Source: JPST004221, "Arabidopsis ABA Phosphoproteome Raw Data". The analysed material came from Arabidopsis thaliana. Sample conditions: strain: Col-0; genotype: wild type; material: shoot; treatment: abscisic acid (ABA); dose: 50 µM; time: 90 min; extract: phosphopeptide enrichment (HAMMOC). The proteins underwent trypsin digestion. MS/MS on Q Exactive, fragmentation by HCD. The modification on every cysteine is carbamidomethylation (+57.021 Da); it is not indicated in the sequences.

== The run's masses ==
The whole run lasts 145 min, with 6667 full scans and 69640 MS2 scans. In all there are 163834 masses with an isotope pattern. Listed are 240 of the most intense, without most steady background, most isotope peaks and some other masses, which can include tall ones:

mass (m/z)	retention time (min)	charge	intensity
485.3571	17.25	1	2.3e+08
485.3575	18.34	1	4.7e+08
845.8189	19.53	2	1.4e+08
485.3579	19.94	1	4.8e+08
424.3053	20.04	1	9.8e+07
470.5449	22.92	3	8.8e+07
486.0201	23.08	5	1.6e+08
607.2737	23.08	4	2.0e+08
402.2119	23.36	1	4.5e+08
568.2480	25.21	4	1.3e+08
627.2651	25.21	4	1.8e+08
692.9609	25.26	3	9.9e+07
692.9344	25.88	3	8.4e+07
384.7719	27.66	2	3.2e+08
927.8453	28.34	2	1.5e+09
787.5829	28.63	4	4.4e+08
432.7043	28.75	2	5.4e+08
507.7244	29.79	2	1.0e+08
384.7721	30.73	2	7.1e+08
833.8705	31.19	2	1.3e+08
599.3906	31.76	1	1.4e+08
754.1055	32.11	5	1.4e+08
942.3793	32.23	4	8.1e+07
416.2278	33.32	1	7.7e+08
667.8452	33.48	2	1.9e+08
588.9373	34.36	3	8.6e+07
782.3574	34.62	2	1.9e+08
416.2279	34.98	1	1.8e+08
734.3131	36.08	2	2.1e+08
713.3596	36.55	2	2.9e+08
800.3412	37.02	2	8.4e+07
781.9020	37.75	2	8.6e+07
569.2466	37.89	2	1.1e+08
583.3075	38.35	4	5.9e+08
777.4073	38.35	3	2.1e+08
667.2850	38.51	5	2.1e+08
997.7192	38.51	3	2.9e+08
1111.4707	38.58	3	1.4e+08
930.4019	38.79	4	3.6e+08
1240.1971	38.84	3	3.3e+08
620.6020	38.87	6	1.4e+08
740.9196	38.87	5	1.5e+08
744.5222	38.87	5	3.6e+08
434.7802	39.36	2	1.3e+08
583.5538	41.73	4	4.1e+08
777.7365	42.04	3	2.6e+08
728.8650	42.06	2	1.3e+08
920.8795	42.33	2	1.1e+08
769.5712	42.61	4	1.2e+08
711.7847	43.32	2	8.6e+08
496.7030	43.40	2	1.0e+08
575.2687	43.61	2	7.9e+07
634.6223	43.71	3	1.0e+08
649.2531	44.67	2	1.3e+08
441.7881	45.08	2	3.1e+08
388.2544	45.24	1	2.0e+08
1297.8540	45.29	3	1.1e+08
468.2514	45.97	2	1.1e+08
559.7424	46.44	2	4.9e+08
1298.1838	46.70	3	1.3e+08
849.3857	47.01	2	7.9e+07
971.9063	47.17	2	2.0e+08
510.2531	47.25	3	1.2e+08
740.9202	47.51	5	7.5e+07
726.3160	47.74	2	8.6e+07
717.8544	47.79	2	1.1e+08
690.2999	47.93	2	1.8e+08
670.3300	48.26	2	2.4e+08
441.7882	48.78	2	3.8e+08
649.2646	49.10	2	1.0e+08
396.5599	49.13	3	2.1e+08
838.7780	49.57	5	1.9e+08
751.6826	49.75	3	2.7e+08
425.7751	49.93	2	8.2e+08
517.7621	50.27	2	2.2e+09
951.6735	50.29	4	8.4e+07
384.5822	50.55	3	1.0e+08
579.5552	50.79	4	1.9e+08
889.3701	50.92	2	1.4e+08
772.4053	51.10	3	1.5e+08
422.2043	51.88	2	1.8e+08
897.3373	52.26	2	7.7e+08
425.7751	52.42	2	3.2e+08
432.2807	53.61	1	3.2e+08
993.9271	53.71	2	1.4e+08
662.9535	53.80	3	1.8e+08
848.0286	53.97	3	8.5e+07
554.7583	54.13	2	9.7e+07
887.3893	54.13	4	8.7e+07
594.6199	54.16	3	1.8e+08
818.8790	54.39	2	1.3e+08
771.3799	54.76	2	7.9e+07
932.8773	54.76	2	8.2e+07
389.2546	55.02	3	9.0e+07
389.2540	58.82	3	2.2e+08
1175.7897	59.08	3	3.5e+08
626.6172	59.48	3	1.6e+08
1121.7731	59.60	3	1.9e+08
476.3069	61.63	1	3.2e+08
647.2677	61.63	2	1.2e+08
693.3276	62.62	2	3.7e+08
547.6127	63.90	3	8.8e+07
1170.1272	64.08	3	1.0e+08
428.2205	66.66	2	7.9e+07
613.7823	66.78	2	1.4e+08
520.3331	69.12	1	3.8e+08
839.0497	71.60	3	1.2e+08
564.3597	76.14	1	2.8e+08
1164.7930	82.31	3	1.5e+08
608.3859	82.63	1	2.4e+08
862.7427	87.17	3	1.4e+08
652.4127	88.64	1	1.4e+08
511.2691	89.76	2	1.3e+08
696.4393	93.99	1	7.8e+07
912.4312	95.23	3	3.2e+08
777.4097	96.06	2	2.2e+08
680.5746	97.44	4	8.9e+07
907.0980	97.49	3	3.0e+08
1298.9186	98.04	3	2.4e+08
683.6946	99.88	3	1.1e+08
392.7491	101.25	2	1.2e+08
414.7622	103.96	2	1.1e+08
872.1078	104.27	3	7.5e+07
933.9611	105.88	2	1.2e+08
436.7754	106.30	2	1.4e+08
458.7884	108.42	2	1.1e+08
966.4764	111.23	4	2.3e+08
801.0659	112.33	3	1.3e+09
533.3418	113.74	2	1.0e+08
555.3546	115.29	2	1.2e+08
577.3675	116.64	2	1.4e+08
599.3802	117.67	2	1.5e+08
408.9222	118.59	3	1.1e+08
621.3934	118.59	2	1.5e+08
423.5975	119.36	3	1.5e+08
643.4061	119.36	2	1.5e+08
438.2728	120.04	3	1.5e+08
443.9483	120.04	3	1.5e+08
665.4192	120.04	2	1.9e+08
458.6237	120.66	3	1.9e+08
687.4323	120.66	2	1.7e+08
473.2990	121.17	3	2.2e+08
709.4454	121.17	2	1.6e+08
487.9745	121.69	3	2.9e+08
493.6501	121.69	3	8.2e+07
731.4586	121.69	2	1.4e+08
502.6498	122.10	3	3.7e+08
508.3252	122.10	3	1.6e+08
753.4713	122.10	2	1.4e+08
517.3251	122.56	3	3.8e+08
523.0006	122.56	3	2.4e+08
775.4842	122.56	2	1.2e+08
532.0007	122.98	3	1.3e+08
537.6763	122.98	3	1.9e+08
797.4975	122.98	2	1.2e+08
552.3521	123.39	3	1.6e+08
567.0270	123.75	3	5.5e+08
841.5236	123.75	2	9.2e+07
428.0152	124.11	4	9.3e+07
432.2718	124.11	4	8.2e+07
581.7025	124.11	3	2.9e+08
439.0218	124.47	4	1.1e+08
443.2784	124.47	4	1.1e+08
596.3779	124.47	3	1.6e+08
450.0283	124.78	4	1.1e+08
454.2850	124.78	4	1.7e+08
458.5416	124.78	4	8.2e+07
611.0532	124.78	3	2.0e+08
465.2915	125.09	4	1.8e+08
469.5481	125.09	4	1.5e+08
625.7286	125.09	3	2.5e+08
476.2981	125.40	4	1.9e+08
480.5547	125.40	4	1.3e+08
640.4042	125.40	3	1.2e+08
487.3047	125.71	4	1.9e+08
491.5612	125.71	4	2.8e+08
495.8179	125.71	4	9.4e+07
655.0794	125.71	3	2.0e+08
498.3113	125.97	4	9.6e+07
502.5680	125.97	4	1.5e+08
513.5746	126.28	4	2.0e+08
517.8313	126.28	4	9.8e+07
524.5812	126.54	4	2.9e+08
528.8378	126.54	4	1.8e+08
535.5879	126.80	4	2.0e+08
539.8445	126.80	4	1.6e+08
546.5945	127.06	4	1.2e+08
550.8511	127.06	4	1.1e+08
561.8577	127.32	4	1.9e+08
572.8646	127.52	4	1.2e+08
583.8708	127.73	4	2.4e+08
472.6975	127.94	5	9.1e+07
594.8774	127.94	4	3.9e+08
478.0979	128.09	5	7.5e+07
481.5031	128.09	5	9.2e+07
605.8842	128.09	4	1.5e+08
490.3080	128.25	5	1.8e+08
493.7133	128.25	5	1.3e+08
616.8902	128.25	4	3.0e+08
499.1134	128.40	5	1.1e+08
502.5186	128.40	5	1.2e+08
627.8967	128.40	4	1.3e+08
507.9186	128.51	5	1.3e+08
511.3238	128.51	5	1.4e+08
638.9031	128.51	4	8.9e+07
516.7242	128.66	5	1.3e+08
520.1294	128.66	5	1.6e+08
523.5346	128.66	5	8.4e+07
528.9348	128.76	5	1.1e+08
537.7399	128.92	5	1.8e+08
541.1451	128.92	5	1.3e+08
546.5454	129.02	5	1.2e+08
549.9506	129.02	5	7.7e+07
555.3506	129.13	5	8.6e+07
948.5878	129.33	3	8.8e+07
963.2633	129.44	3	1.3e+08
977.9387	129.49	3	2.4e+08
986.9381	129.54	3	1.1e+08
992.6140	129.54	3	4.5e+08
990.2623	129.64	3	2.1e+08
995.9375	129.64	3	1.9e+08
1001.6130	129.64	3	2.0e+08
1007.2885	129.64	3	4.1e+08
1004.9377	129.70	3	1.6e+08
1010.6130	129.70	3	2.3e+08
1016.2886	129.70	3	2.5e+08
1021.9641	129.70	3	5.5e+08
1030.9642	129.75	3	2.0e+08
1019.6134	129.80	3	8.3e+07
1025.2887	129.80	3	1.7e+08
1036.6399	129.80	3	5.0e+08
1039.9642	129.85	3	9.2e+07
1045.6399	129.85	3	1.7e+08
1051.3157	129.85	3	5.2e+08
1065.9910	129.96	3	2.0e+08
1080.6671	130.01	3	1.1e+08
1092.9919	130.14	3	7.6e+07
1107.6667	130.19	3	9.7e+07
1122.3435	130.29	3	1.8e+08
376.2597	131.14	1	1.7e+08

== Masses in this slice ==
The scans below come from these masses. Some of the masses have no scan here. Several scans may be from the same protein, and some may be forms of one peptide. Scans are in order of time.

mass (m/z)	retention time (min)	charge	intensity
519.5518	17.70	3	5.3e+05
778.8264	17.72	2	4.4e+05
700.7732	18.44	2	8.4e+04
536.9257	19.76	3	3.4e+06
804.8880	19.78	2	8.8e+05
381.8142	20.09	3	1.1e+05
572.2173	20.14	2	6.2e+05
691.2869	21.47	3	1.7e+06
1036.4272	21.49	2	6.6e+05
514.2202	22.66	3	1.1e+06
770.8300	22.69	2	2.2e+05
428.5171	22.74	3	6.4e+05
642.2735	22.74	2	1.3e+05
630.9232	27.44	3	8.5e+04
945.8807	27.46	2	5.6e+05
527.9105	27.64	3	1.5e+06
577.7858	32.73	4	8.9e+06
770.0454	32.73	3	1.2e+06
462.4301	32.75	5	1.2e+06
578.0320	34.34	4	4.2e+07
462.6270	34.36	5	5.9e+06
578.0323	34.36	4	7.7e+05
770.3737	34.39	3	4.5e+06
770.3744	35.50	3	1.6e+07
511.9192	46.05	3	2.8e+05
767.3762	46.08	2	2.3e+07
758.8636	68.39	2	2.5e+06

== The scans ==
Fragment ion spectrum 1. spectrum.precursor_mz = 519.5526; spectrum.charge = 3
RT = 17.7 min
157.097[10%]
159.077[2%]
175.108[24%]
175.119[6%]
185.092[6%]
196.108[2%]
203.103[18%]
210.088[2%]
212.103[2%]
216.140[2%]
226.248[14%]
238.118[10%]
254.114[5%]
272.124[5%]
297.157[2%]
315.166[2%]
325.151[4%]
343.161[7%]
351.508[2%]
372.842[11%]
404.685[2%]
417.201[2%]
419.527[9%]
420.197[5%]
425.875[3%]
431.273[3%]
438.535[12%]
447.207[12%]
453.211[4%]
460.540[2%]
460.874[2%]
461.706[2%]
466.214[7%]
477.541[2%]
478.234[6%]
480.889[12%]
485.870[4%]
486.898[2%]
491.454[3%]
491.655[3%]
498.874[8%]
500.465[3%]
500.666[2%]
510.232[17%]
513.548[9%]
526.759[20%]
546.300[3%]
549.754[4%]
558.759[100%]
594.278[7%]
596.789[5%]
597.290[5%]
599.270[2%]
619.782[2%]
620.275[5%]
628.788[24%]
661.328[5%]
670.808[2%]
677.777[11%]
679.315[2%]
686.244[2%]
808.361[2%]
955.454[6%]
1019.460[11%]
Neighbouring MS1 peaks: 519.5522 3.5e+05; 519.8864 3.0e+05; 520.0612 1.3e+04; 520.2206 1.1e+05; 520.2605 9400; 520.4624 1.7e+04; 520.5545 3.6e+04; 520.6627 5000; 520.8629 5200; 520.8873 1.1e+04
Peptide: TTS(ph)APPNM(ox)DDQKR
Confidence in the match: 99%
Source protein: Eukaryotic translation initiation factor 4G (EIF4G, Q76E23)
Identified fragments:
175.108 a2
175.119 y1
185.092 b2-H2O
203.103 b2
212.103 internal PN
216.140 y3²⁺
272.124 b3-H3PO4
343.161 b4-H3PO4
404.685 y6²⁺
431.273 y3
461.706 y7²⁺
478.234 y8-CH4SO²⁺
485.870 y12³⁺
486.898 p-H3PO4³⁺
510.232 y8²⁺
513.548 p-H2O³⁺
526.759 y9-CH4SO²⁺
546.300 y4
549.754 y9-H2O²⁺
558.759 y9²⁺
594.278 y10²⁺
628.788 y11-H3PO4²⁺
661.328 y5
677.777 y11²⁺
679.315 y12-H3PO4²⁺
686.244 internal PPNM(ox)DD
808.361 y6
955.454 y8-CH4SO
1019.460 y8

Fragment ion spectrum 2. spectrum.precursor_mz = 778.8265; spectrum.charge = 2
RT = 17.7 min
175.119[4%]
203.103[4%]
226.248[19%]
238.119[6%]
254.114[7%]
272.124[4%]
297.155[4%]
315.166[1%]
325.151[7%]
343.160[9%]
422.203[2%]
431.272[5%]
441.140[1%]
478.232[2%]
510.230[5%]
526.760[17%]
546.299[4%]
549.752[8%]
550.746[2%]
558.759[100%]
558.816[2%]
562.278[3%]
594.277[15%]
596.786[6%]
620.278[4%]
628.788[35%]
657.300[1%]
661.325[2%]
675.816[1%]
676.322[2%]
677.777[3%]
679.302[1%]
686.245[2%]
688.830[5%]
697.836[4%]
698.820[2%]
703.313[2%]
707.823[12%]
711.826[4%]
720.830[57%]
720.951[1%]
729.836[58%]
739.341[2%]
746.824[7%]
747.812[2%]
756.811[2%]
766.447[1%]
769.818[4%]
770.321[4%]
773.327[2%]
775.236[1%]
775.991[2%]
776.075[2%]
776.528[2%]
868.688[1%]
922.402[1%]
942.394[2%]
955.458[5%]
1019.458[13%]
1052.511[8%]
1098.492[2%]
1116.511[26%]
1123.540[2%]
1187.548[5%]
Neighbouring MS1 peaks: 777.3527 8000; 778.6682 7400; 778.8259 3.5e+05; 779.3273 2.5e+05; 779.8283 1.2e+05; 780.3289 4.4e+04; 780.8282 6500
The same neutral mass as scan 1, in a different charge state and at about the same time. Shared peaks include that scan's y3, y4, y5, y8, y8²⁺, y9²⁺, y10²⁺ and y11²⁺.
Peptide: TTS(ph)APPNM(ox)DDQKR
Confidence in the match: 99%
Source protein: Eukaryotic translation initiation factor 4G (EIF4G, Q76E23)
Identified fragments:
175.119 y1
203.103 b2
272.124 b3-H3PO4
343.160 b4-H3PO4
431.272 y3
441.140 b4
478.232 y8-CH4SO²⁺
510.230 y8²⁺
526.760 y9-CH4SO²⁺
546.299 y4
549.752 y9-H2O²⁺
558.759 y9²⁺
562.278 y10-CH4SO²⁺
594.277 y10²⁺
628.788 y11-H3PO4²⁺
661.325 y5
677.777 y11²⁺
686.245 internal PPNM(ox)DD
729.836 p-H3PO4²⁺
746.824 p-CH4SO²⁺
769.818 p-H2O²⁺
770.321 p-H2O²⁺ M+1
922.402 y7
955.458 y8-CH4SO
1019.458 y8
1052.511 y9-CH4SO
1098.492 y9-H2O
1116.511 y9
1187.548 y10

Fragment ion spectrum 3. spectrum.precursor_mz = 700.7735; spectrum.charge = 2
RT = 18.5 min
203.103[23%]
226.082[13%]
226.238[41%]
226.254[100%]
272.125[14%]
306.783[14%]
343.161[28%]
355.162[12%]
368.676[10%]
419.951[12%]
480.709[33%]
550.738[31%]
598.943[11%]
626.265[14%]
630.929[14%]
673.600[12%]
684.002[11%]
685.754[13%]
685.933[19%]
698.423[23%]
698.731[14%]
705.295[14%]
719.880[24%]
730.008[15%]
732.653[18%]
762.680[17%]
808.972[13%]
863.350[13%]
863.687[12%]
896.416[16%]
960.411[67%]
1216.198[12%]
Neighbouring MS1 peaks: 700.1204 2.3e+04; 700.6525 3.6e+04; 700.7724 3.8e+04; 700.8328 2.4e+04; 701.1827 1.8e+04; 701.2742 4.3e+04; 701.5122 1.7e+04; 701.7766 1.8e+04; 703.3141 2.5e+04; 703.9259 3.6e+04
Compared with scan 1, the neutral mass is about 156.10 Da lighter. The peaks in common include scan 1's b2. Shifted by that mass, divided by the ion's charge: that scan's y8 to 863.350 (y7 here), y9²⁺ to 480.709 (y8²⁺ here).
Peptide: TTS(ph)APPNM(ox)DDQK
Confidence in the match: 85%
Lower-ranked matches: something unlisted (15%)
Source protein: Eukaryotic translation initiation factor 4G (EIF4G, Q76E23)
Identified fragments:
203.103 b2
272.125 b3-H3PO4
343.161 b4-H3PO4
480.709 y8²⁺
550.738 y10-H3PO4²⁺
863.350 y7
896.416 y8-CH4SO
960.411 y8

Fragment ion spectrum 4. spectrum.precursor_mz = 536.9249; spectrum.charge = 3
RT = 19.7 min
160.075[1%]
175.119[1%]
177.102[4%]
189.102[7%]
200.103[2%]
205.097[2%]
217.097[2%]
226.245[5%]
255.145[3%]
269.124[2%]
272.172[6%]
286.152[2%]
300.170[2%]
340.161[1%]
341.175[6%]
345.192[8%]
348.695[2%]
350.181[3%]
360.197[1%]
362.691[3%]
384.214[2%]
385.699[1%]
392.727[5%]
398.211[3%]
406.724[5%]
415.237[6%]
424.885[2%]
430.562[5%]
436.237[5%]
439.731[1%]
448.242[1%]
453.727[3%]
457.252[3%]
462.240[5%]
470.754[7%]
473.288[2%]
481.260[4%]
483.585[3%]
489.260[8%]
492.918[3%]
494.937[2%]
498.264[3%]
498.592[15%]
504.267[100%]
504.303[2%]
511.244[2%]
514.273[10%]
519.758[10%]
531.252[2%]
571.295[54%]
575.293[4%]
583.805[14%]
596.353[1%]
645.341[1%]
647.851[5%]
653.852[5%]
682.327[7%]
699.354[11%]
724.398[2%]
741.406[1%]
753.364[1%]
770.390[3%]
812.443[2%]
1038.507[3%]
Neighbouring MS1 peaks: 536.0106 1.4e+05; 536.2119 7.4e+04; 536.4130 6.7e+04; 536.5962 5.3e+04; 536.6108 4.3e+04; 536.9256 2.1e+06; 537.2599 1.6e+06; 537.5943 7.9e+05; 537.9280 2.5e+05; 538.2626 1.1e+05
Peptide: S(ph)FKKPGNAQGGGQPR
Confidence in the match: 99%
Source protein: Eukaryotic translation initiation factor 4G (EIF4G, Q76E23)
Identified fragments:
175.119 y1
200.103 internal AQ
217.097 b2-H3PO4
255.145 y2-NH3
269.124 internal PGN
272.172 y2
286.152 y6²⁺
340.161 internal PGNA
345.192 b3-H3PO4
350.181 y7²⁺
385.699 y8²⁺
406.724 b8-H3PO4²⁺
457.252 y4
470.754 b9-H3PO4²⁺
473.288 b4-H3PO4
481.260 y14³⁺
504.267 p-H3PO4³⁺
511.244 y11-NH3²⁺
514.273 y5
519.758 y11²⁺
531.252 p-NH3³⁺
571.295 y6
575.293 y12-NH3²⁺
583.805 y12²⁺
647.851 y13²⁺
682.327 y7-NH3
699.354 y7
741.406 b7-H3PO4
753.364 y8-NH3
770.390 y8
812.443 b8-H3PO4
1038.507 y11

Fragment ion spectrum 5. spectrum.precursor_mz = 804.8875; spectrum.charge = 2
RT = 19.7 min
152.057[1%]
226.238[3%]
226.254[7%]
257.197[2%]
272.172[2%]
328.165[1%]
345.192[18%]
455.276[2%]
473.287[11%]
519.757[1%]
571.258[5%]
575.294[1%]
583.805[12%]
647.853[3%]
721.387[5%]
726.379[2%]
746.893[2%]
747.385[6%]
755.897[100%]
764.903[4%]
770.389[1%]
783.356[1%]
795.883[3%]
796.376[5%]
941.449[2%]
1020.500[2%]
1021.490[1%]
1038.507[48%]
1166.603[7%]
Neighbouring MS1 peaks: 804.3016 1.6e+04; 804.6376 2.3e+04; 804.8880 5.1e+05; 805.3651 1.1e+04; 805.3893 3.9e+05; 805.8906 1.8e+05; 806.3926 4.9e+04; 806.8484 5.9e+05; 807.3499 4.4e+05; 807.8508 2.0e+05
Same neutral mass as scan 4, in a different charge state and at about the same time. Recurring here: that scan's y2, y8, y11, y11²⁺, y12²⁺ and y13²⁺.
Peptide: S(ph)FKKPGNAQGGGQPR
Confidence in the match: 99%
Source protein: Eukaryotic translation initiation factor 4G (EIF4G, Q76E23)
Identified fragments:
257.197 internal KK
272.172 y2
345.192 b3-H3PO4
473.287 b4-H3PO4
519.757 y11²⁺
575.294 y12-NH3²⁺
583.805 y12²⁺
647.853 y13²⁺
721.387 y14²⁺
755.897 p-H3PO4²⁺
770.389 y8
795.883 p-H2O²⁺
796.376 p-NH3²⁺
941.449 y10
1021.490 y11-NH3
1038.507 y11
1166.603 y12

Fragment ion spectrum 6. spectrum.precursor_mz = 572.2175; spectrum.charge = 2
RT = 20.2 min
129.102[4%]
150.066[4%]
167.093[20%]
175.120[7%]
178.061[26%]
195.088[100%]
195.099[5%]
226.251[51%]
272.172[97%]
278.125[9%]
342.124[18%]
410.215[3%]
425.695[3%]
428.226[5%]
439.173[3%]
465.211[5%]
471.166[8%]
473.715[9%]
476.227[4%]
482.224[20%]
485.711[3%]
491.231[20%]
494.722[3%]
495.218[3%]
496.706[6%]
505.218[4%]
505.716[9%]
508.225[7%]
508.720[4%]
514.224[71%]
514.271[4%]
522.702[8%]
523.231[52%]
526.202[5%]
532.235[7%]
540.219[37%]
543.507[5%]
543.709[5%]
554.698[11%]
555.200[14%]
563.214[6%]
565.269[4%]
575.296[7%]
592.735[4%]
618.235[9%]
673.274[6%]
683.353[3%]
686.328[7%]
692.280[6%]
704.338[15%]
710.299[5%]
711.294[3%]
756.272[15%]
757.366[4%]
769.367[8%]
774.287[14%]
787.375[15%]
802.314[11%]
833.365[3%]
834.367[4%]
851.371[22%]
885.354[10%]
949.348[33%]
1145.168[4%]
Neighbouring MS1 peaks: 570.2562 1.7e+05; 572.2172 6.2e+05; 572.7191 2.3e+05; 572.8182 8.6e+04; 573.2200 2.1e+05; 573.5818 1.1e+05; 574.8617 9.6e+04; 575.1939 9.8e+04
Peptide: GHM(ox)EFSS(ph)PR
Confidence in the match: 98%
Source protein: Eukaryotic translation initiation factor 4G (EIF4G, Q76E23)
Identified fragments:
167.093 a2
175.120 y1
195.088 b2
272.172 y2
278.125 b3-CH4SO
342.124 b3
428.226 y4-H3PO4
439.173 y3
471.166 b4
494.722 y8-H3PO4²⁺
523.231 p-H3PO4²⁺
526.202 y4
540.219 p-CH4SO²⁺
543.709 y8²⁺
563.214 p-H2O²⁺
575.296 y5-H3PO4
618.235 b5
673.274 y5
704.338 y6-H3PO4
774.287 b7-H3PO4
802.314 y6
851.371 y7-H3PO4
885.354 y7-CH4SO
949.348 y7

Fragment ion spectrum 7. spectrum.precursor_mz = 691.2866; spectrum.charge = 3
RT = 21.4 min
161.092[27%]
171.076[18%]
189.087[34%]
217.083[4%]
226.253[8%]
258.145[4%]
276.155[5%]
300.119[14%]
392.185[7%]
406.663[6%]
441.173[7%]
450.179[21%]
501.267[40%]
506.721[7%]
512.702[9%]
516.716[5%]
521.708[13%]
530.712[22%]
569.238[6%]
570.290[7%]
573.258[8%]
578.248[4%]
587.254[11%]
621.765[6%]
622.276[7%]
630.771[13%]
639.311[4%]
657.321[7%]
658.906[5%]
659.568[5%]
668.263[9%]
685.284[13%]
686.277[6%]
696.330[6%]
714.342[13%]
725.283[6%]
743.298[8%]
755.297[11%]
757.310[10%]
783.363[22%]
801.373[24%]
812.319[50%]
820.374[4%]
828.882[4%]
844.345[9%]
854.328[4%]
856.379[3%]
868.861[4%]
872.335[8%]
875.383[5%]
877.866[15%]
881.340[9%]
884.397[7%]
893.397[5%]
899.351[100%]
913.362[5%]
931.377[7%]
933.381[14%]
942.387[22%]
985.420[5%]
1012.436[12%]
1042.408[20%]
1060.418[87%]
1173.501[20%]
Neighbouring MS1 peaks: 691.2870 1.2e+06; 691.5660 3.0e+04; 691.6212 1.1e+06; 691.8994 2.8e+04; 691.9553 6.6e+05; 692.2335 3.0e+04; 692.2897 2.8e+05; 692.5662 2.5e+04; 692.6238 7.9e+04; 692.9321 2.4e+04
Peptide: STEGSSHASSEISGSS(ph)PQEK
Confidence in the match: 95%
Source protein: Eukaryotic translation initiation factor 4G (EIF4G, Q76E23)
Identified fragments:
161.092 a2
171.076 b2-H2O
189.087 b2
217.083 internal SE
258.145 y2-H2O
276.155 y2
300.119 b3-H2O
406.663 y7²⁺
441.173 y8-H2O²⁺
450.179 y8²⁺
501.267 y4
506.721 y9²⁺
521.708 b11-H2O²⁺
530.712 b11²⁺
570.290 y5-H3PO4
578.248 b12-H2O²⁺
587.254 b12²⁺
621.765 b13-H2O²⁺
630.771 b13²⁺
657.321 y6-H3PO4
668.263 y5
685.284 p-H2O³⁺
686.277 b7
714.342 y7-H3PO4
755.297 y6
757.310 b8
801.373 y8-H3PO4
812.319 y7
828.882 y17-H3PO4²⁺
844.345 b9
868.861 y17-H2O²⁺
877.866 y17²⁺
881.340 y8-H2O
893.397 y18-H3PO4²⁺
899.351 y8
913.362 b10-H2O
931.377 b10
933.381 y18-H2O²⁺
942.387 y18²⁺
1012.436 y9
1042.408 b11-H2O
1060.418 b11
1173.501 b12

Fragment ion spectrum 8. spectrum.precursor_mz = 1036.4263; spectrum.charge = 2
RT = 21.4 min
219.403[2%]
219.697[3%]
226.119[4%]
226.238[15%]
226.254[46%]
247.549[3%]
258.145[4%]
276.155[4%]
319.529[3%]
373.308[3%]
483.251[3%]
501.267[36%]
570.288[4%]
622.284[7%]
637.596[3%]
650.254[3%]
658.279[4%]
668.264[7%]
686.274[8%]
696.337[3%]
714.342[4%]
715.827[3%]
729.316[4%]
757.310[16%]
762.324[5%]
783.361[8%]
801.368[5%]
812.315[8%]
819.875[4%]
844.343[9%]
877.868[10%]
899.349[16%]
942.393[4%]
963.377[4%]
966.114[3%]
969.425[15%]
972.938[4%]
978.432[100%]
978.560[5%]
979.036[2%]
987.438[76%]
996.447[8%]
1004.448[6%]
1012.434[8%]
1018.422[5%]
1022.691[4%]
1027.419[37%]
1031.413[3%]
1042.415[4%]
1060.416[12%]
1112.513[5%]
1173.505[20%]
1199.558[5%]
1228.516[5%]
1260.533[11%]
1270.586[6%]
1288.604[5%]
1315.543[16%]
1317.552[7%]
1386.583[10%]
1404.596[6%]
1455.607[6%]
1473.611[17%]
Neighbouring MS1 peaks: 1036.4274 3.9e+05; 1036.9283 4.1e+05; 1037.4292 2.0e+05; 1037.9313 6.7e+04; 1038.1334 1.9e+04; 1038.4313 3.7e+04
Same neutral mass as scan 7, in a different charge state and at about the same time. The peaks in common include that scan's y2, y4, y5, y7, y8, y9, y17²⁺ and y18²⁺.
Peptide: STEGSSHASSEISGSS(ph)PQEK
Confidence in the match: 99%
Source protein: Eukaryotic translation initiation factor 4G (EIF4G, Q76E23)
Identified fragments:
226.119 internal PQ
258.145 y2-H2O
276.155 y2
483.251 y4-H2O
501.267 y4
570.288 y5-H3PO4
650.254 y5-H2O
658.279 y12²⁺
668.264 y5
686.274 b7
714.342 y7-H3PO4
729.316 a8
757.310 b8
762.324 y14²⁺
801.368 y8-H3PO4
812.315 y7
844.343 b9
877.868 y17²⁺
899.349 y8
942.393 y18²⁺
963.377 b19²⁺
987.438 p-H3PO4²⁺
1012.434 y9
1027.419 p-H2O²⁺
1042.415 b11-H2O
1060.416 b11
1173.505 b12
1228.516 y11
1260.533 b13
1288.604 y13-H3PO4
1315.543 y12
1317.552 b14
1386.583 y13
1404.596 b15
1473.611 b16-H3PO4

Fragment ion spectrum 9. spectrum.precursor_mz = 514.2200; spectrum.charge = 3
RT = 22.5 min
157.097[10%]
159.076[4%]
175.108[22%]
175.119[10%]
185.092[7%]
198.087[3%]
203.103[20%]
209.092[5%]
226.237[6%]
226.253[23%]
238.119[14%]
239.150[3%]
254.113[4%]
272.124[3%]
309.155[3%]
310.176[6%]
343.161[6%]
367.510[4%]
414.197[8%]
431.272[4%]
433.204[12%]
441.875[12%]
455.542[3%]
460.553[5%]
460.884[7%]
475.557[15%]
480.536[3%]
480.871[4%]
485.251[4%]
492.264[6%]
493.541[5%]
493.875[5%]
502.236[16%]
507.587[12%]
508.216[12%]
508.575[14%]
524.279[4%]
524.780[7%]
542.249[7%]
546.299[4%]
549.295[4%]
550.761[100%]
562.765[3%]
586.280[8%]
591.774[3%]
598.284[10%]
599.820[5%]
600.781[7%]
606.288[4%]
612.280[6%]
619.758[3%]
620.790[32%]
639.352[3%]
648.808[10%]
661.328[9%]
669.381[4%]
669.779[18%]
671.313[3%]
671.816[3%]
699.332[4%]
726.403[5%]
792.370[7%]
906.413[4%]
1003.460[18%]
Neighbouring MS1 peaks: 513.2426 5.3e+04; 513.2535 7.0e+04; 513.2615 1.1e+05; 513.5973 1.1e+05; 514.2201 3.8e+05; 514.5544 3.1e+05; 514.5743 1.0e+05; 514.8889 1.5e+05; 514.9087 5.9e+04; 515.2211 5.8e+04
Against scan 1, the neutral mass is about 16.00 Da lighter. Recurring here: that scan's b2, y1, y3, y4 and y5. Moved by the same mass, divided by the ion's charge: scan 1's y6 to 792.370, y8 to 1003.460, y8²⁺ to 502.236, y9²⁺ to 550.761, y10²⁺ to 586.280.
Peptide: TTS(ph)APPNMDDQKR
Confidence in the match: 99%
Source protein: Eukaryotic translation initiation factor 4G (EIF4G, Q76E23)
Identified fragments:
175.108 a2
175.119 y1
185.092 b2-H2O
203.103 b2
272.124 b3-H3PO4
309.155 internal PPN
343.161 b4-H3PO4
431.272 y3
480.536 y12³⁺
480.871 y12³⁺ M+1
502.236 y8²⁺
508.216 p-H2O³⁺
542.249 y9-NH3²⁺
546.299 y4
550.761 y9²⁺
586.280 y10²⁺
620.790 y11-H3PO4²⁺
661.328 y5
669.779 y11²⁺
671.313 y12-H3PO4²⁺
671.816 y12-H3PO4²⁺ M+1
792.370 y6
906.413 y7
1003.460 y8

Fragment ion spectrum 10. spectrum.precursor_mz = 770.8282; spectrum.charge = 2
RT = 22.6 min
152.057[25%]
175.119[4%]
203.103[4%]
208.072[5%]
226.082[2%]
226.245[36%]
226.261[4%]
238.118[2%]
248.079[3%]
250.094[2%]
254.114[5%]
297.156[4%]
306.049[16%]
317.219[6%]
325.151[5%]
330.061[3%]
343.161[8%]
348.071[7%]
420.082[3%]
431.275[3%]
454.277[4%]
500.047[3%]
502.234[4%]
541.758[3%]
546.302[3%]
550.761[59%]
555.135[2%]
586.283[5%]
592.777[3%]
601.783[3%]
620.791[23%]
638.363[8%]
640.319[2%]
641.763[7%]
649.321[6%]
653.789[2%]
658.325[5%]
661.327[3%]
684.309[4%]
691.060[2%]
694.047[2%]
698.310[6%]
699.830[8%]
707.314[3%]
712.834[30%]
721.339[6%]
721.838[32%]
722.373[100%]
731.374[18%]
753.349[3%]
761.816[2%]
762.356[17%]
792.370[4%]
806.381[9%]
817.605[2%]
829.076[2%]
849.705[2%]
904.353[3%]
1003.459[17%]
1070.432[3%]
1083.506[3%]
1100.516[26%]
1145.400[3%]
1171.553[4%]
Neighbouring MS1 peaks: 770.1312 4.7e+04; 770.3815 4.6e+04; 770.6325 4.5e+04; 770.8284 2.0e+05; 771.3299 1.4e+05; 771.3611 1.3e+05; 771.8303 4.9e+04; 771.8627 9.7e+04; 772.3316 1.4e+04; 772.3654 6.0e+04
The same neutral mass as scan 9, at another charge and at about the same time. The peaks in common include scan 9's y3, y4, y5, y6, y8, y8²⁺, y9²⁺ and y10²⁺.
Peptide: TTS(ph)APPNMDDQKR
Confidence in the match: 98%
Source protein: Eukaryotic translation initiation factor 4G (EIF4G, Q76E23)
Identified fragments:
175.119 y1
203.103 b2
343.161 b4-H3PO4
431.275 y3
502.234 y8²⁺
541.758 y9-H2O²⁺
546.302 y4
550.761 y9²⁺
586.283 y10²⁺
620.791 y11-H3PO4²⁺
661.327 y5
721.838 p-H3PO4²⁺
761.816 p-H2O²⁺
792.370 y6
1003.459 y8
1083.506 y9-NH3
1100.516 y9
1171.553 y10

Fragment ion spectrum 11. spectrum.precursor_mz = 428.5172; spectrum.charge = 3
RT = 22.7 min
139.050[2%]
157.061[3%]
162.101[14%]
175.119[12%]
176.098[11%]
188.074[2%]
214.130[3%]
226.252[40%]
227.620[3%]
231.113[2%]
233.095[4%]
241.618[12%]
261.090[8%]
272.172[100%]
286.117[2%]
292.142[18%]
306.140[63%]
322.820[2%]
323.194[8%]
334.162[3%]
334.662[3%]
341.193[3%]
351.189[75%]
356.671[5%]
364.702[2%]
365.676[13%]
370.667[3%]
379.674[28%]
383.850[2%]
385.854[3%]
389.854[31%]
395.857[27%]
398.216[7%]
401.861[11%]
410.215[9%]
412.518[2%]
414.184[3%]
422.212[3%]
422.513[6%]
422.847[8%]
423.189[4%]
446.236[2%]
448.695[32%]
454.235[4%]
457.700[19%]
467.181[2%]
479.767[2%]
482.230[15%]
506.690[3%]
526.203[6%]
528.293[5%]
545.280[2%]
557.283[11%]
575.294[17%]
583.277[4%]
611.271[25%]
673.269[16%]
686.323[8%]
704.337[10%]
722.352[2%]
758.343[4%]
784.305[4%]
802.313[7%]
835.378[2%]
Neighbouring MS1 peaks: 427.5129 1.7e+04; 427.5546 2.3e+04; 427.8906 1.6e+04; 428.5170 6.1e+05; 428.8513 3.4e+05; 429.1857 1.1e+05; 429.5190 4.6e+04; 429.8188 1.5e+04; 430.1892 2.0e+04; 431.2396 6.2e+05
Compared with scan 6, this peptide measures about 140.11 Da heavier. The peaks in common include scan 6's y1, y2, y4, y5 and y6. Shifted by that mass: scan 6's b3 to 482.230 (b4 here), b4 to 611.271 (b5 here), b5 to 758.343 (b6 here).
Peptide: RGHMEFSS(ph)PR
Confidence in the match: 95%
Source protein: Eukaryotic translation initiation factor 4G (EIF4G, Q76E23)
Identified fragments:
175.119 y1
176.098 b3²⁺
214.130 b2
233.095 internal ME-CO
241.618 b4²⁺
261.090 internal ME
272.172 y2
306.140 b5²⁺
323.194 a3
334.162 b3-NH3
341.193 y3-H3PO4
351.189 b3
370.667 b6-H2O²⁺
379.674 b6²⁺
395.857 p-H3PO4³⁺
414.184 b7-H2O²⁺
422.513 p-H2O³⁺
422.847 p-H2O³⁺ M+1
423.189 b7²⁺
454.235 a4
457.700 b8-H3PO4²⁺
467.181 y7²⁺
482.230 b4
506.690 b8²⁺
526.203 y4
575.294 y5-H3PO4
583.277 a5
611.271 b5
673.269 y5
704.337 y6-H3PO4
758.343 b6
784.305 y6-H2O
802.313 y6
835.378 y7-H3PO4

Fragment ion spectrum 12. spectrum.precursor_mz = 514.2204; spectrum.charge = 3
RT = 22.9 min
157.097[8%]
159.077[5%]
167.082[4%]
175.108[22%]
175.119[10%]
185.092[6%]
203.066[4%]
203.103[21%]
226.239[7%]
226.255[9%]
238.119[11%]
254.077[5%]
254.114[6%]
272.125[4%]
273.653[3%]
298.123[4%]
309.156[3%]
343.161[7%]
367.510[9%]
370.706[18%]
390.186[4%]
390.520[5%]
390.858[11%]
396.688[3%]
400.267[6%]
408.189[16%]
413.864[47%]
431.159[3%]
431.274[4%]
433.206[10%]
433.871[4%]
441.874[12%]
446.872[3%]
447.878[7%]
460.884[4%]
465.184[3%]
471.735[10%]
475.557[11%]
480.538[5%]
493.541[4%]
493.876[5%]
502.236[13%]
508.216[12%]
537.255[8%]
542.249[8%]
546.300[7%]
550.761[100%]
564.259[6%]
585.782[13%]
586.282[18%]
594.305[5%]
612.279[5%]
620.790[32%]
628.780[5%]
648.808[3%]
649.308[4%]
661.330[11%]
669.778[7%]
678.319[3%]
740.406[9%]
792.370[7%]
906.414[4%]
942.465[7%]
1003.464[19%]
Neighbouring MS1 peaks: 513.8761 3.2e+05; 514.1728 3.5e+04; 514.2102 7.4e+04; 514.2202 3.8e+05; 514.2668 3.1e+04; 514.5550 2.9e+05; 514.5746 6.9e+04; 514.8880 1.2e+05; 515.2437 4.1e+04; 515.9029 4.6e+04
The same precursor as scan 9 and at about the same time. The peaks in common include that scan's y6, y7, y8, y8²⁺, y9²⁺, y10²⁺, y11²⁺ and y12³⁺.
Peptide: TTS(ph)APPNMDDQKR
Confidence in the match: 99%
Source protein: Eukaryotic translation initiation factor 4G (EIF4G, Q76E23)
Identified fragments:
175.108 a2
175.119 y1
185.092 b2-H2O
203.103 b2
272.125 b3-H3PO4
273.653 y4²⁺
309.156 internal PPN
343.161 b4-H3PO4
396.688 y6²⁺
431.274 y3
480.538 y12³⁺
502.236 y8²⁺
508.216 p-H2O³⁺
542.249 y9-NH3²⁺
546.300 y4
550.761 y9²⁺
586.282 y10²⁺
620.790 y11-H3PO4²⁺
661.330 y5
669.778 y11²⁺
792.370 y6
906.414 y7
1003.464 y8

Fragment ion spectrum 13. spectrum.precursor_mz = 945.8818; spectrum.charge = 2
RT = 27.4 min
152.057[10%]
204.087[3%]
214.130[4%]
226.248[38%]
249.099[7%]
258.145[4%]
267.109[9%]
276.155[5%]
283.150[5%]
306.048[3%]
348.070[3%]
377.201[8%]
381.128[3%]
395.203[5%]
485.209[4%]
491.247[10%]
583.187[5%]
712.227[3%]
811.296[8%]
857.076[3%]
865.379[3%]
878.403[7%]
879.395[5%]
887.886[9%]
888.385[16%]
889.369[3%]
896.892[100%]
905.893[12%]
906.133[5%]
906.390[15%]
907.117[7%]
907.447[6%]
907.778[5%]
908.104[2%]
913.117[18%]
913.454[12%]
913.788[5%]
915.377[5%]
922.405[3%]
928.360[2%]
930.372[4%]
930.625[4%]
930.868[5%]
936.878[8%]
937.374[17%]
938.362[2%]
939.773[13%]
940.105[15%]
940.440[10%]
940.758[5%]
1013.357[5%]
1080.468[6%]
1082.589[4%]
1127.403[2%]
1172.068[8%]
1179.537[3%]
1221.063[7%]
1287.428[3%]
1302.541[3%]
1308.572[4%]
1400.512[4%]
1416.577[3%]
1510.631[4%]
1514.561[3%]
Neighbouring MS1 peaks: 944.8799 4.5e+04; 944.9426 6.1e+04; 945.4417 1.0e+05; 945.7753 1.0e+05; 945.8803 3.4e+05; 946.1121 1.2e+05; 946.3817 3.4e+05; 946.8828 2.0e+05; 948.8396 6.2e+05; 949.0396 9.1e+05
Peptide: RGS(ph)SDEVSDNCINTEK
Confidence in the match: 99%
Source protein: Eukaryotic translation initiation factor 4G (EIF4G, Q76E23)
Identified fragments:
214.130 b2
258.145 y2-H2O
276.155 y2
283.150 b3-H3PO4
377.201 y3
381.128 b3
485.209 b5-H3PO4
491.247 y4
583.187 b5
712.227 b6
811.296 b7
878.403 y7
896.892 p-H3PO4²⁺
915.377 b9-H3PO4
936.878 p-H2O²⁺
937.374 p-NH3²⁺
1013.357 b9
1080.468 y9
1127.403 b10
1179.537 y10
1287.428 b11
1302.541 b12-H3PO4
1308.572 y11
1400.512 b12
1416.577 b13-H3PO4
1510.631 y13
1514.561 b13

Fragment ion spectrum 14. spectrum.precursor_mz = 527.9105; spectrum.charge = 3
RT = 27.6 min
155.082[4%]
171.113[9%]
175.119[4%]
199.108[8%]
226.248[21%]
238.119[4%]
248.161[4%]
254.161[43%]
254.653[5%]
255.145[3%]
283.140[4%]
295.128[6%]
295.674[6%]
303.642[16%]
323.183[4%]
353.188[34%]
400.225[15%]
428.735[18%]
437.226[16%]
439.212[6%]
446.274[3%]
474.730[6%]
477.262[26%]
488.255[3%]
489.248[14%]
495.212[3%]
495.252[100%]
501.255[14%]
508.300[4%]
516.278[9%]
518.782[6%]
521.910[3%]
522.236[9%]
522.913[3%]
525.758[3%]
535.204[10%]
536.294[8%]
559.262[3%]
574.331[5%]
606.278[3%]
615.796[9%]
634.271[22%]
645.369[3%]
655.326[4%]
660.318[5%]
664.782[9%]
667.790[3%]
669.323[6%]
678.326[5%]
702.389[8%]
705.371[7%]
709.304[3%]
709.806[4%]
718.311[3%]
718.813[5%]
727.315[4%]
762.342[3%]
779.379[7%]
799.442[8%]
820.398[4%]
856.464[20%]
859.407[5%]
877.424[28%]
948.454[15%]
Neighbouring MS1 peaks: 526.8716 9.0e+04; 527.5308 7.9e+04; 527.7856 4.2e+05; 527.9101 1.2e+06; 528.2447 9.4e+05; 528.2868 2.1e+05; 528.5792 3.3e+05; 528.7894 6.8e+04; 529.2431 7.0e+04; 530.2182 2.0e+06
Peptide: RPS(ph)NVAGDDRWTK
Confidence in the match: 99%
Source protein: Eukaryotic translation initiation factor 4G (EIF4G, Q76E23)
Identified fragments:
171.113 internal VA
248.161 y2
254.161 b2
295.674 y4²⁺
323.183 b3-H3PO4
353.188 y5²⁺
437.226 b4-H3PO4
439.212 y7²⁺
474.730 y8²⁺
495.252 p-H3PO4³⁺
521.910 p-H2O³⁺
522.236 p-NH3³⁺
525.758 b10-H3PO4²⁺
535.204 b4
536.294 b5-H3PO4
559.262 internal DRWT
606.278 a5
615.796 y11-H3PO4²⁺
634.271 b5
664.782 y11²⁺
667.790 b11²⁺
669.323 b12-H3PO4²⁺
705.371 y5
709.304 b12-H2O²⁺
709.806 b12-H2O²⁺ M+1
718.311 b12²⁺
718.813 b12²⁺ M+1
779.379 b8-H3PO4
820.398 y6
859.407 y7-H2O
877.424 y7
948.454 y8
Likely co-fragmented peptide: TPGPGAQSALR [z=2] - y1 175.119, b2 199.108, y4 446.274, y5 574.331, y6 645.369, y7 702.389, y8 799.442, y9 856.464

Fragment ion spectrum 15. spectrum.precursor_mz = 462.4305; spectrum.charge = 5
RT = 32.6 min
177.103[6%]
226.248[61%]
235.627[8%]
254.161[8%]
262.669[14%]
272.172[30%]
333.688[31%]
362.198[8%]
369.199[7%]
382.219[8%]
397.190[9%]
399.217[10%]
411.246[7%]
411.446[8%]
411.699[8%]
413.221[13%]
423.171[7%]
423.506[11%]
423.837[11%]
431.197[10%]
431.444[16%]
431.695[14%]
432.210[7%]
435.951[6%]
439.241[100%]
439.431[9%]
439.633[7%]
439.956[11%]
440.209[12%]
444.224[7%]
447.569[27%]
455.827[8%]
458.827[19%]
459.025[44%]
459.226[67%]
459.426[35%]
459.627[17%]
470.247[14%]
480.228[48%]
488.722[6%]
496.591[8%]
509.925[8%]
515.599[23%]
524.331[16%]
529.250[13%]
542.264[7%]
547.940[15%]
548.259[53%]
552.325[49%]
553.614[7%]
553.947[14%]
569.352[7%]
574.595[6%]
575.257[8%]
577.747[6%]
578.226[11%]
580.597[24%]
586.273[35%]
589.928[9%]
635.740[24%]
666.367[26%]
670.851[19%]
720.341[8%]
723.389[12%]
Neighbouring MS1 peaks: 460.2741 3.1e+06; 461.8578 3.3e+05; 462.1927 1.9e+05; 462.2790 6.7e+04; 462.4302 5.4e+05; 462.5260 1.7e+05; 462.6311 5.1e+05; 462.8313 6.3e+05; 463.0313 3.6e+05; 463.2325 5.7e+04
Peptide: RPAGGLNGFGSHRPAS(ph)PVTHGR
Confidence in the match: 80%
Lower-ranked matches: RPAGGLNGFGS(ph)HRPASPVTHGR (15%)
The peaks do not settle the modification site.
Source protein: Eukaryotic translation initiation factor 4G (EIF4G, Q76E23)
Identified fragments (top candidate):
235.627 y4²⁺
254.161 b2
333.688 b7²⁺
362.198 b8²⁺
369.199 y3
382.219 b4
411.246 a5
432.210 y11³⁺
439.241 b5
458.827 p-H2O⁵⁺
459.025 p-NH3⁵⁺
459.226 p-NH3⁵⁺ M+1
459.426 p-NH3⁵⁺ M+2
459.627 p-NH3⁵⁺ M+3
470.247 y4
480.228 y13³⁺
524.331 a6
529.250 y14³⁺
548.259 b16³⁺
552.325 b6
586.273 y16³⁺
666.367 b7
670.851 y13-H3PO4²⁺
723.389 b8

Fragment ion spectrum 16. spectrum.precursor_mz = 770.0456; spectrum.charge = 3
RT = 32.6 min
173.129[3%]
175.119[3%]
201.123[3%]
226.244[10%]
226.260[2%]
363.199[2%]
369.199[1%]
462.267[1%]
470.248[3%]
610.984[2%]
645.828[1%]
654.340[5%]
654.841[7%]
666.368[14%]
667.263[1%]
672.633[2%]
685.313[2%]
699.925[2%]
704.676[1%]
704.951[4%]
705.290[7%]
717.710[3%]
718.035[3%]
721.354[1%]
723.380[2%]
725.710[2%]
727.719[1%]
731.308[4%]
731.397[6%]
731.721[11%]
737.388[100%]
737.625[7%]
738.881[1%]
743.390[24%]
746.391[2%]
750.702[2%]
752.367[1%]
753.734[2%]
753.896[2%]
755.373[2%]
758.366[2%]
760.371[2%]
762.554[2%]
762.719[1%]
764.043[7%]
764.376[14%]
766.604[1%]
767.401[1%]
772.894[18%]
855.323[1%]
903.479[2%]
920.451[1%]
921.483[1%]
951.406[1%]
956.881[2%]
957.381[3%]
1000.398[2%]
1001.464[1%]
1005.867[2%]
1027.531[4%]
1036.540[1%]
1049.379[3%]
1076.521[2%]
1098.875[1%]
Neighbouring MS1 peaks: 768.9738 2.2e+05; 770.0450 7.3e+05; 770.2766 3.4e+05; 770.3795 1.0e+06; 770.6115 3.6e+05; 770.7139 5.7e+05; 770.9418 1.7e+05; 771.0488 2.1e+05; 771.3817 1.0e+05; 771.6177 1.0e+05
Peptide: RPAGGLNGFGSHRPAS(ph)PVTHGR
Confidence in the match: 90%
Source protein: Eukaryotic translation initiation factor 4G (EIF4G, Q76E23)
Identified fragments:
173.129 internal VT-CO
175.119 y1
201.123 internal VT
369.199 y3
470.248 y4
645.828 b13-NH3²⁺
654.340 b13²⁺
654.841 b13²⁺ M+1
666.368 b7
737.388 p-H3PO4³⁺
764.043 p-H2O³⁺
764.376 p-NH3³⁺
772.894 b16-H3PO4²⁺
903.479 y9-H3PO4
921.483 b19-H3PO4²⁺
1001.464 y9
1027.531 y21-H3PO4²⁺
1076.521 y21²⁺

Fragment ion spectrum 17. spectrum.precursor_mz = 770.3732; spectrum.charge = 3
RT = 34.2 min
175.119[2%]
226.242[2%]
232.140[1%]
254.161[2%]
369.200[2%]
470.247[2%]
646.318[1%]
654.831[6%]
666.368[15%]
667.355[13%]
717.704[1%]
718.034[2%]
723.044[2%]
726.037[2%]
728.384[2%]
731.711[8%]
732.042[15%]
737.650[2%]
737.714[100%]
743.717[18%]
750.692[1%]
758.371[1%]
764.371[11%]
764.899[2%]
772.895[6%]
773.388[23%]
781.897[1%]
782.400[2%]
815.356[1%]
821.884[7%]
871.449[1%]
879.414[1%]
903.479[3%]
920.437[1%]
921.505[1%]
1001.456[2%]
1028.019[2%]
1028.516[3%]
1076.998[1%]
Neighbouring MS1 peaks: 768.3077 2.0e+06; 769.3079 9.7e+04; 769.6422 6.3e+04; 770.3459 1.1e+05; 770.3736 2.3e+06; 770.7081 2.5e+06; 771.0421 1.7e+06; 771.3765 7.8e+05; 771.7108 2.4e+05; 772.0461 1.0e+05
Compared with scan 16, this peptide measures about 0.98 Da heavier. Recurring here: scan 16's y1, y3, y4 and y9. Shifted by that mass, divided by the ion's charge: that scan's b7 to 667.355, b13²⁺ to 654.831, y21²⁺ to 1076.998.
Peptide: RPAGGLN(deam)GFGSHRPAS(ph)PVTHGR
Confidence in the match: 90%
Source protein: Eukaryotic translation initiation factor 4G (EIF4G, Q76E23)
Identified fragments:
175.119 y1
232.140 y2
254.161 b2
369.200 y3
470.247 y4
646.318 b13-NH3²⁺
654.831 b13²⁺
666.368 y6
667.355 b7
737.714 p-H3PO4³⁺
764.371 p-H2O³⁺
772.895 y15-H3PO4²⁺
773.388 b16-H3PO4²⁺
815.356 y7-H2O
821.884 y15²⁺
871.449 b9
903.479 y9-H3PO4
920.437 b18²⁺
1001.456 y9
1028.019 y21-H3PO4²⁺
1028.516 y21-H3PO4²⁺ M+1
1076.998 y21²⁺

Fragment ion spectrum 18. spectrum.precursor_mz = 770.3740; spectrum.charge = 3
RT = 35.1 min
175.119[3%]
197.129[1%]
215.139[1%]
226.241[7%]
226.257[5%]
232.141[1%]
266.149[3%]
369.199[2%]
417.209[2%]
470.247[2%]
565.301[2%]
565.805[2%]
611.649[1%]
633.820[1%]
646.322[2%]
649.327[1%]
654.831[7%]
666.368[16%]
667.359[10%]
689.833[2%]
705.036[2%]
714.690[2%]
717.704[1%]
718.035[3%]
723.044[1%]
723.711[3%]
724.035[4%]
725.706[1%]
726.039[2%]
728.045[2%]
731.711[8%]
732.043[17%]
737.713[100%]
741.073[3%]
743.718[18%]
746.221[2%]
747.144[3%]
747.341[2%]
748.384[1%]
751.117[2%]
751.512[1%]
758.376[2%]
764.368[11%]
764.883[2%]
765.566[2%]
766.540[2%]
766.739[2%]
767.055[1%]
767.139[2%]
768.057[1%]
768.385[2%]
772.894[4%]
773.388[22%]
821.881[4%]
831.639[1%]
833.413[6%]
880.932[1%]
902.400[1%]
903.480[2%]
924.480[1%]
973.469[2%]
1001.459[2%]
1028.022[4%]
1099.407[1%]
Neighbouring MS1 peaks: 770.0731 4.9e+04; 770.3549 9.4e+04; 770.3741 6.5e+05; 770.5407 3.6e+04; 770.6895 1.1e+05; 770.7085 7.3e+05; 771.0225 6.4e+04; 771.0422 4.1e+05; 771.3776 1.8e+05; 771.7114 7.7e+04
Same precursor as scan 17. Recurring here: scan 17's b13²⁺, y1, y2, y3, y4, y6, y9 and y15²⁺.
Peptide: RPAGGLN(deam)GFGSHRPAS(ph)PVTHGR
Confidence in the match: 90%
Source protein: Eukaryotic translation initiation factor 4G (EIF4G, Q76E23)
Identified fragments:
175.119 y1
197.129 internal PV
232.141 y2
369.199 y3
470.247 y4
646.322 b13-NH3²⁺
654.831 b13²⁺
666.368 y6
667.359 b7
737.713 p-H3PO4³⁺
764.368 p-H2O³⁺
772.894 y15-H3PO4²⁺
773.388 b16-H3PO4²⁺
821.881 y15²⁺
903.480 y9-H3PO4
1001.459 y9
1028.022 y21-H3PO4²⁺

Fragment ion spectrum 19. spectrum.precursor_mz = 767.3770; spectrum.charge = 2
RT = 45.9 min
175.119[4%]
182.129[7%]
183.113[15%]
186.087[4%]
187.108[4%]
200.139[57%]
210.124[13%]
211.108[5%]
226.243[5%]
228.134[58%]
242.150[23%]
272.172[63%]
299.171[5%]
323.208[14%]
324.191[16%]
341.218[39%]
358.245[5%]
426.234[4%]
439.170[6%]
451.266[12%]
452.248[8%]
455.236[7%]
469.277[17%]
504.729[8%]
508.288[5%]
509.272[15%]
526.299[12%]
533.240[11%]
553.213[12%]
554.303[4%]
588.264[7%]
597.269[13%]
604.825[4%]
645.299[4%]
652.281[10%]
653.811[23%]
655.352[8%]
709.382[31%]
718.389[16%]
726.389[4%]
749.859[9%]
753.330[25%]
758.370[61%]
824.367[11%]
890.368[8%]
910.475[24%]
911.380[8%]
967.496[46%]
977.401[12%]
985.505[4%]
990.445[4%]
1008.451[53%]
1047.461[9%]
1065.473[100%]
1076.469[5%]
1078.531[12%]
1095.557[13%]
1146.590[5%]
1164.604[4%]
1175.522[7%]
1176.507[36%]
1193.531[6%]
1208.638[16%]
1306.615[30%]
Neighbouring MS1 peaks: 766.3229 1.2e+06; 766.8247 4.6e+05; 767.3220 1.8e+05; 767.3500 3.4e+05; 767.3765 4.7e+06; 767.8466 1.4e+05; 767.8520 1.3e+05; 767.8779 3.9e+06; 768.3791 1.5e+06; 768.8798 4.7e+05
Peptide: QVLQGPSATVNS(ph)PR
Confidence in the match: 99%
Source protein: Eukaryotic translation initiation factor 4G (EIF4G, Q76E23)
Identified fragments:
175.119 y1
186.087 internal QG
200.139 a2
210.124 b2-H2O
211.108 b2-NH3
228.134 b2
242.150 internal LQ
272.172 y2
299.171 internal LQG
323.208 b3-H2O
324.191 b3-NH3
341.218 b3
439.170 y3
451.266 b4-H2O
452.248 b4-NH3
455.236 y4-H3PO4
469.277 b4
504.729 y9²⁺
508.288 b5-H2O
509.272 b5-NH3
526.299 b5
533.240 y10²⁺
553.213 y4
554.303 y5-H3PO4
588.264 y11-H2O²⁺
597.269 y11²⁺
604.825 y12-H3PO4²⁺
645.299 y12-NH3²⁺
652.281 y5
653.811 y12²⁺
655.352 y6-H3PO4
718.389 p-H3PO4²⁺
726.389 y7-H3PO4
753.330 y6
758.370 p-H2O²⁺
824.367 y7
910.475 y9-H3PO4
967.496 y10-H3PO4
990.445 y9-H2O
1008.451 y9
1047.461 y10-H2O
1065.473 y10
1095.557 y11-H3PO4
1164.604 b12-H3PO4
1175.522 y11-H2O
1176.507 y11-NH3
1193.531 y11
1208.638 y12-H3PO4
1306.615 y12

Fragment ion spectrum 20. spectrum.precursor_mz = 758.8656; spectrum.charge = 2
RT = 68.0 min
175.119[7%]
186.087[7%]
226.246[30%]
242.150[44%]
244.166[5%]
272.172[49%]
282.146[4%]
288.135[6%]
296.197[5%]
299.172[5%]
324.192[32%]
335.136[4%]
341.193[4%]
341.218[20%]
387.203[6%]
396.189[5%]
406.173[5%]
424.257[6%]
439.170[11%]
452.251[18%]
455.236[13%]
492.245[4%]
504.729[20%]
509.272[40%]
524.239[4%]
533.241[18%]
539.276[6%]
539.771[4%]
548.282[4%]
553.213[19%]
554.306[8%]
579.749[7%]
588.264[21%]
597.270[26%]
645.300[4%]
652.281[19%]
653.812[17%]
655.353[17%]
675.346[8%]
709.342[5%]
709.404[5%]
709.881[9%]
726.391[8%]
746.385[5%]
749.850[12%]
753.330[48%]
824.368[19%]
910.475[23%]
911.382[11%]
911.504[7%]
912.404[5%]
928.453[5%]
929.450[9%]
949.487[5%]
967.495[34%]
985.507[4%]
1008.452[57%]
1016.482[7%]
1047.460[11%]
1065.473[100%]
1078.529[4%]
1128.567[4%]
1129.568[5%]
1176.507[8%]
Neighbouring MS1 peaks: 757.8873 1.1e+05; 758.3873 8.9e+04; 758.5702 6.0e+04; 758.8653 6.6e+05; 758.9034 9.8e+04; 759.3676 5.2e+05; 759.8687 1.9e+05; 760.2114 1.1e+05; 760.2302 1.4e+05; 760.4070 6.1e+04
Compared with scan 19, the neutral mass is about 17.02 Da lighter. Recurring here: that scan's y6, y7, y9, y9²⁺, y10, y10²⁺, y11²⁺ and y12²⁺. Shifted by that mass: scan 19's b3 to 324.192, b4 to 452.251, b5 to 509.272.
Peptide: (pyro)-QVLQGPSATVNS(ph)PR
Confidence in the match: 99%
Source protein: Eukaryotic translation initiation factor 4G (EIF4G, Q76E23)
Identified fragments:
175.119 y1
186.087 internal QG
242.150 internal LQ
272.172 y2
296.197 a3
299.172 internal LQG
324.192 b3
341.193 y3-H3PO4
341.218 internal VLQ
424.257 a4
439.170 y3
452.251 b4
455.236 y4-H3PO4
492.245 b5-NH3
504.729 y9²⁺
509.272 b5
524.239 y10-H2O²⁺
533.241 y10²⁺
548.282 y11-H3PO4²⁺
553.213 y4
554.306 y5-H3PO4
588.264 y11-H2O²⁺
597.270 y11²⁺
645.300 y12-NH3²⁺
652.281 y5
653.812 y12²⁺
655.353 y6-H3PO4
675.346 b7-H2O
726.391 y7-H3PO4
746.385 b8-H2O
749.850 p-H2O²⁺
753.330 y6
824.368 y7
910.475 y9-H3PO4
967.495 y10-H3PO4
1008.452 y9
1047.460 y10-H2O
1065.473 y10
1176.507 y11-NH3

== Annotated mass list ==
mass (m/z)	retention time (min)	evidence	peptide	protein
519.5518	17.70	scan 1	TTS(ph)APPNM(ox)DDQKR	EIF4G
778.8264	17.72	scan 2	TTS(ph)APPNM(ox)DDQKR	EIF4G
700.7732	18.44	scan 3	TTS(ph)APPNM(ox)DDQK	EIF4G
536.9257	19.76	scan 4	S(ph)FKKPGNAQGGGQPR	EIF4G
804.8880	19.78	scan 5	S(ph)FKKPGNAQGGGQPR	EIF4G
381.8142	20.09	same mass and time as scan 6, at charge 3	GHM(ox)EFSS(ph)PR	EIF4G
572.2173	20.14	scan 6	GHM(ox)EFSS(ph)PR	EIF4G
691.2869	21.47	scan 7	STEGSSHASSEISGSS(ph)PQEK	EIF4G
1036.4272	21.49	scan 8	STEGSSHASSEISGSS(ph)PQEK	EIF4G
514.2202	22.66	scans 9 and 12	TTS(ph)APPNMDDQKR	EIF4G
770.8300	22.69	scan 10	TTS(ph)APPNMDDQKR	EIF4G
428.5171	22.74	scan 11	RGHMEFSS(ph)PR	EIF4G
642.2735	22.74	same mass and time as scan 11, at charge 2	RGHMEFSS(ph)PR	EIF4G
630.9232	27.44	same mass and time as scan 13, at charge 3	RGS(ph)SDEVSDNCINTEK	EIF4G
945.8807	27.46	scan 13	RGS(ph)SDEVSDNCINTEK	EIF4G
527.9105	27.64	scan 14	RPS(ph)NVAGDDRWTK	EIF4G
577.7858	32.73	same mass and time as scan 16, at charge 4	RPAGGLNGFGSHRPAS(ph)PVTHGR	EIF4G
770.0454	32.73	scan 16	RPAGGLNGFGSHRPAS(ph)PVTHGR	EIF4G
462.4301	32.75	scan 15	RPAGGLNGFGSHRPAS(ph)PVTHGR (site uncertain)	EIF4G
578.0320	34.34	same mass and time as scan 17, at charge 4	RPAGGLN(deam)GFGSHRPAS(ph)PVTHGR	EIF4G
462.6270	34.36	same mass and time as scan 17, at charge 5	RPAGGLN(deam)GFGSHRPAS(ph)PVTHGR	EIF4G
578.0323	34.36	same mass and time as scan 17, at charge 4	RPAGGLN(deam)GFGSHRPAS(ph)PVTHGR	EIF4G
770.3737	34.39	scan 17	RPAGGLN(deam)GFGSHRPAS(ph)PVTHGR	EIF4G
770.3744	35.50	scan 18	RPAGGLN(deam)GFGSHRPAS(ph)PVTHGR	EIF4G
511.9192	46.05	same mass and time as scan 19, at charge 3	QVLQGPSATVNS(ph)PR	EIF4G
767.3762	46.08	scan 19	QVLQGPSATVNS(ph)PR	EIF4G
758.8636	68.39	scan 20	(pyro)-QVLQGPSATVNS(ph)PR	EIF4G

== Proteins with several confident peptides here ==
- Scans 1, 2, 3, 4, 5, 6, 7, 8, 9, 10, 11, 12, 13, 14, 15, 16, 17, 18, 19 and 20: 10 peptides of Eukaryotic translation initiation factor 4G (EIF4G, Q76E23). These scans cover residues 66-80, 178-190, 697-716, 903-918, 983-995, 1362-1371, 1464-1485 and 1518-1531 of its 1727 residues.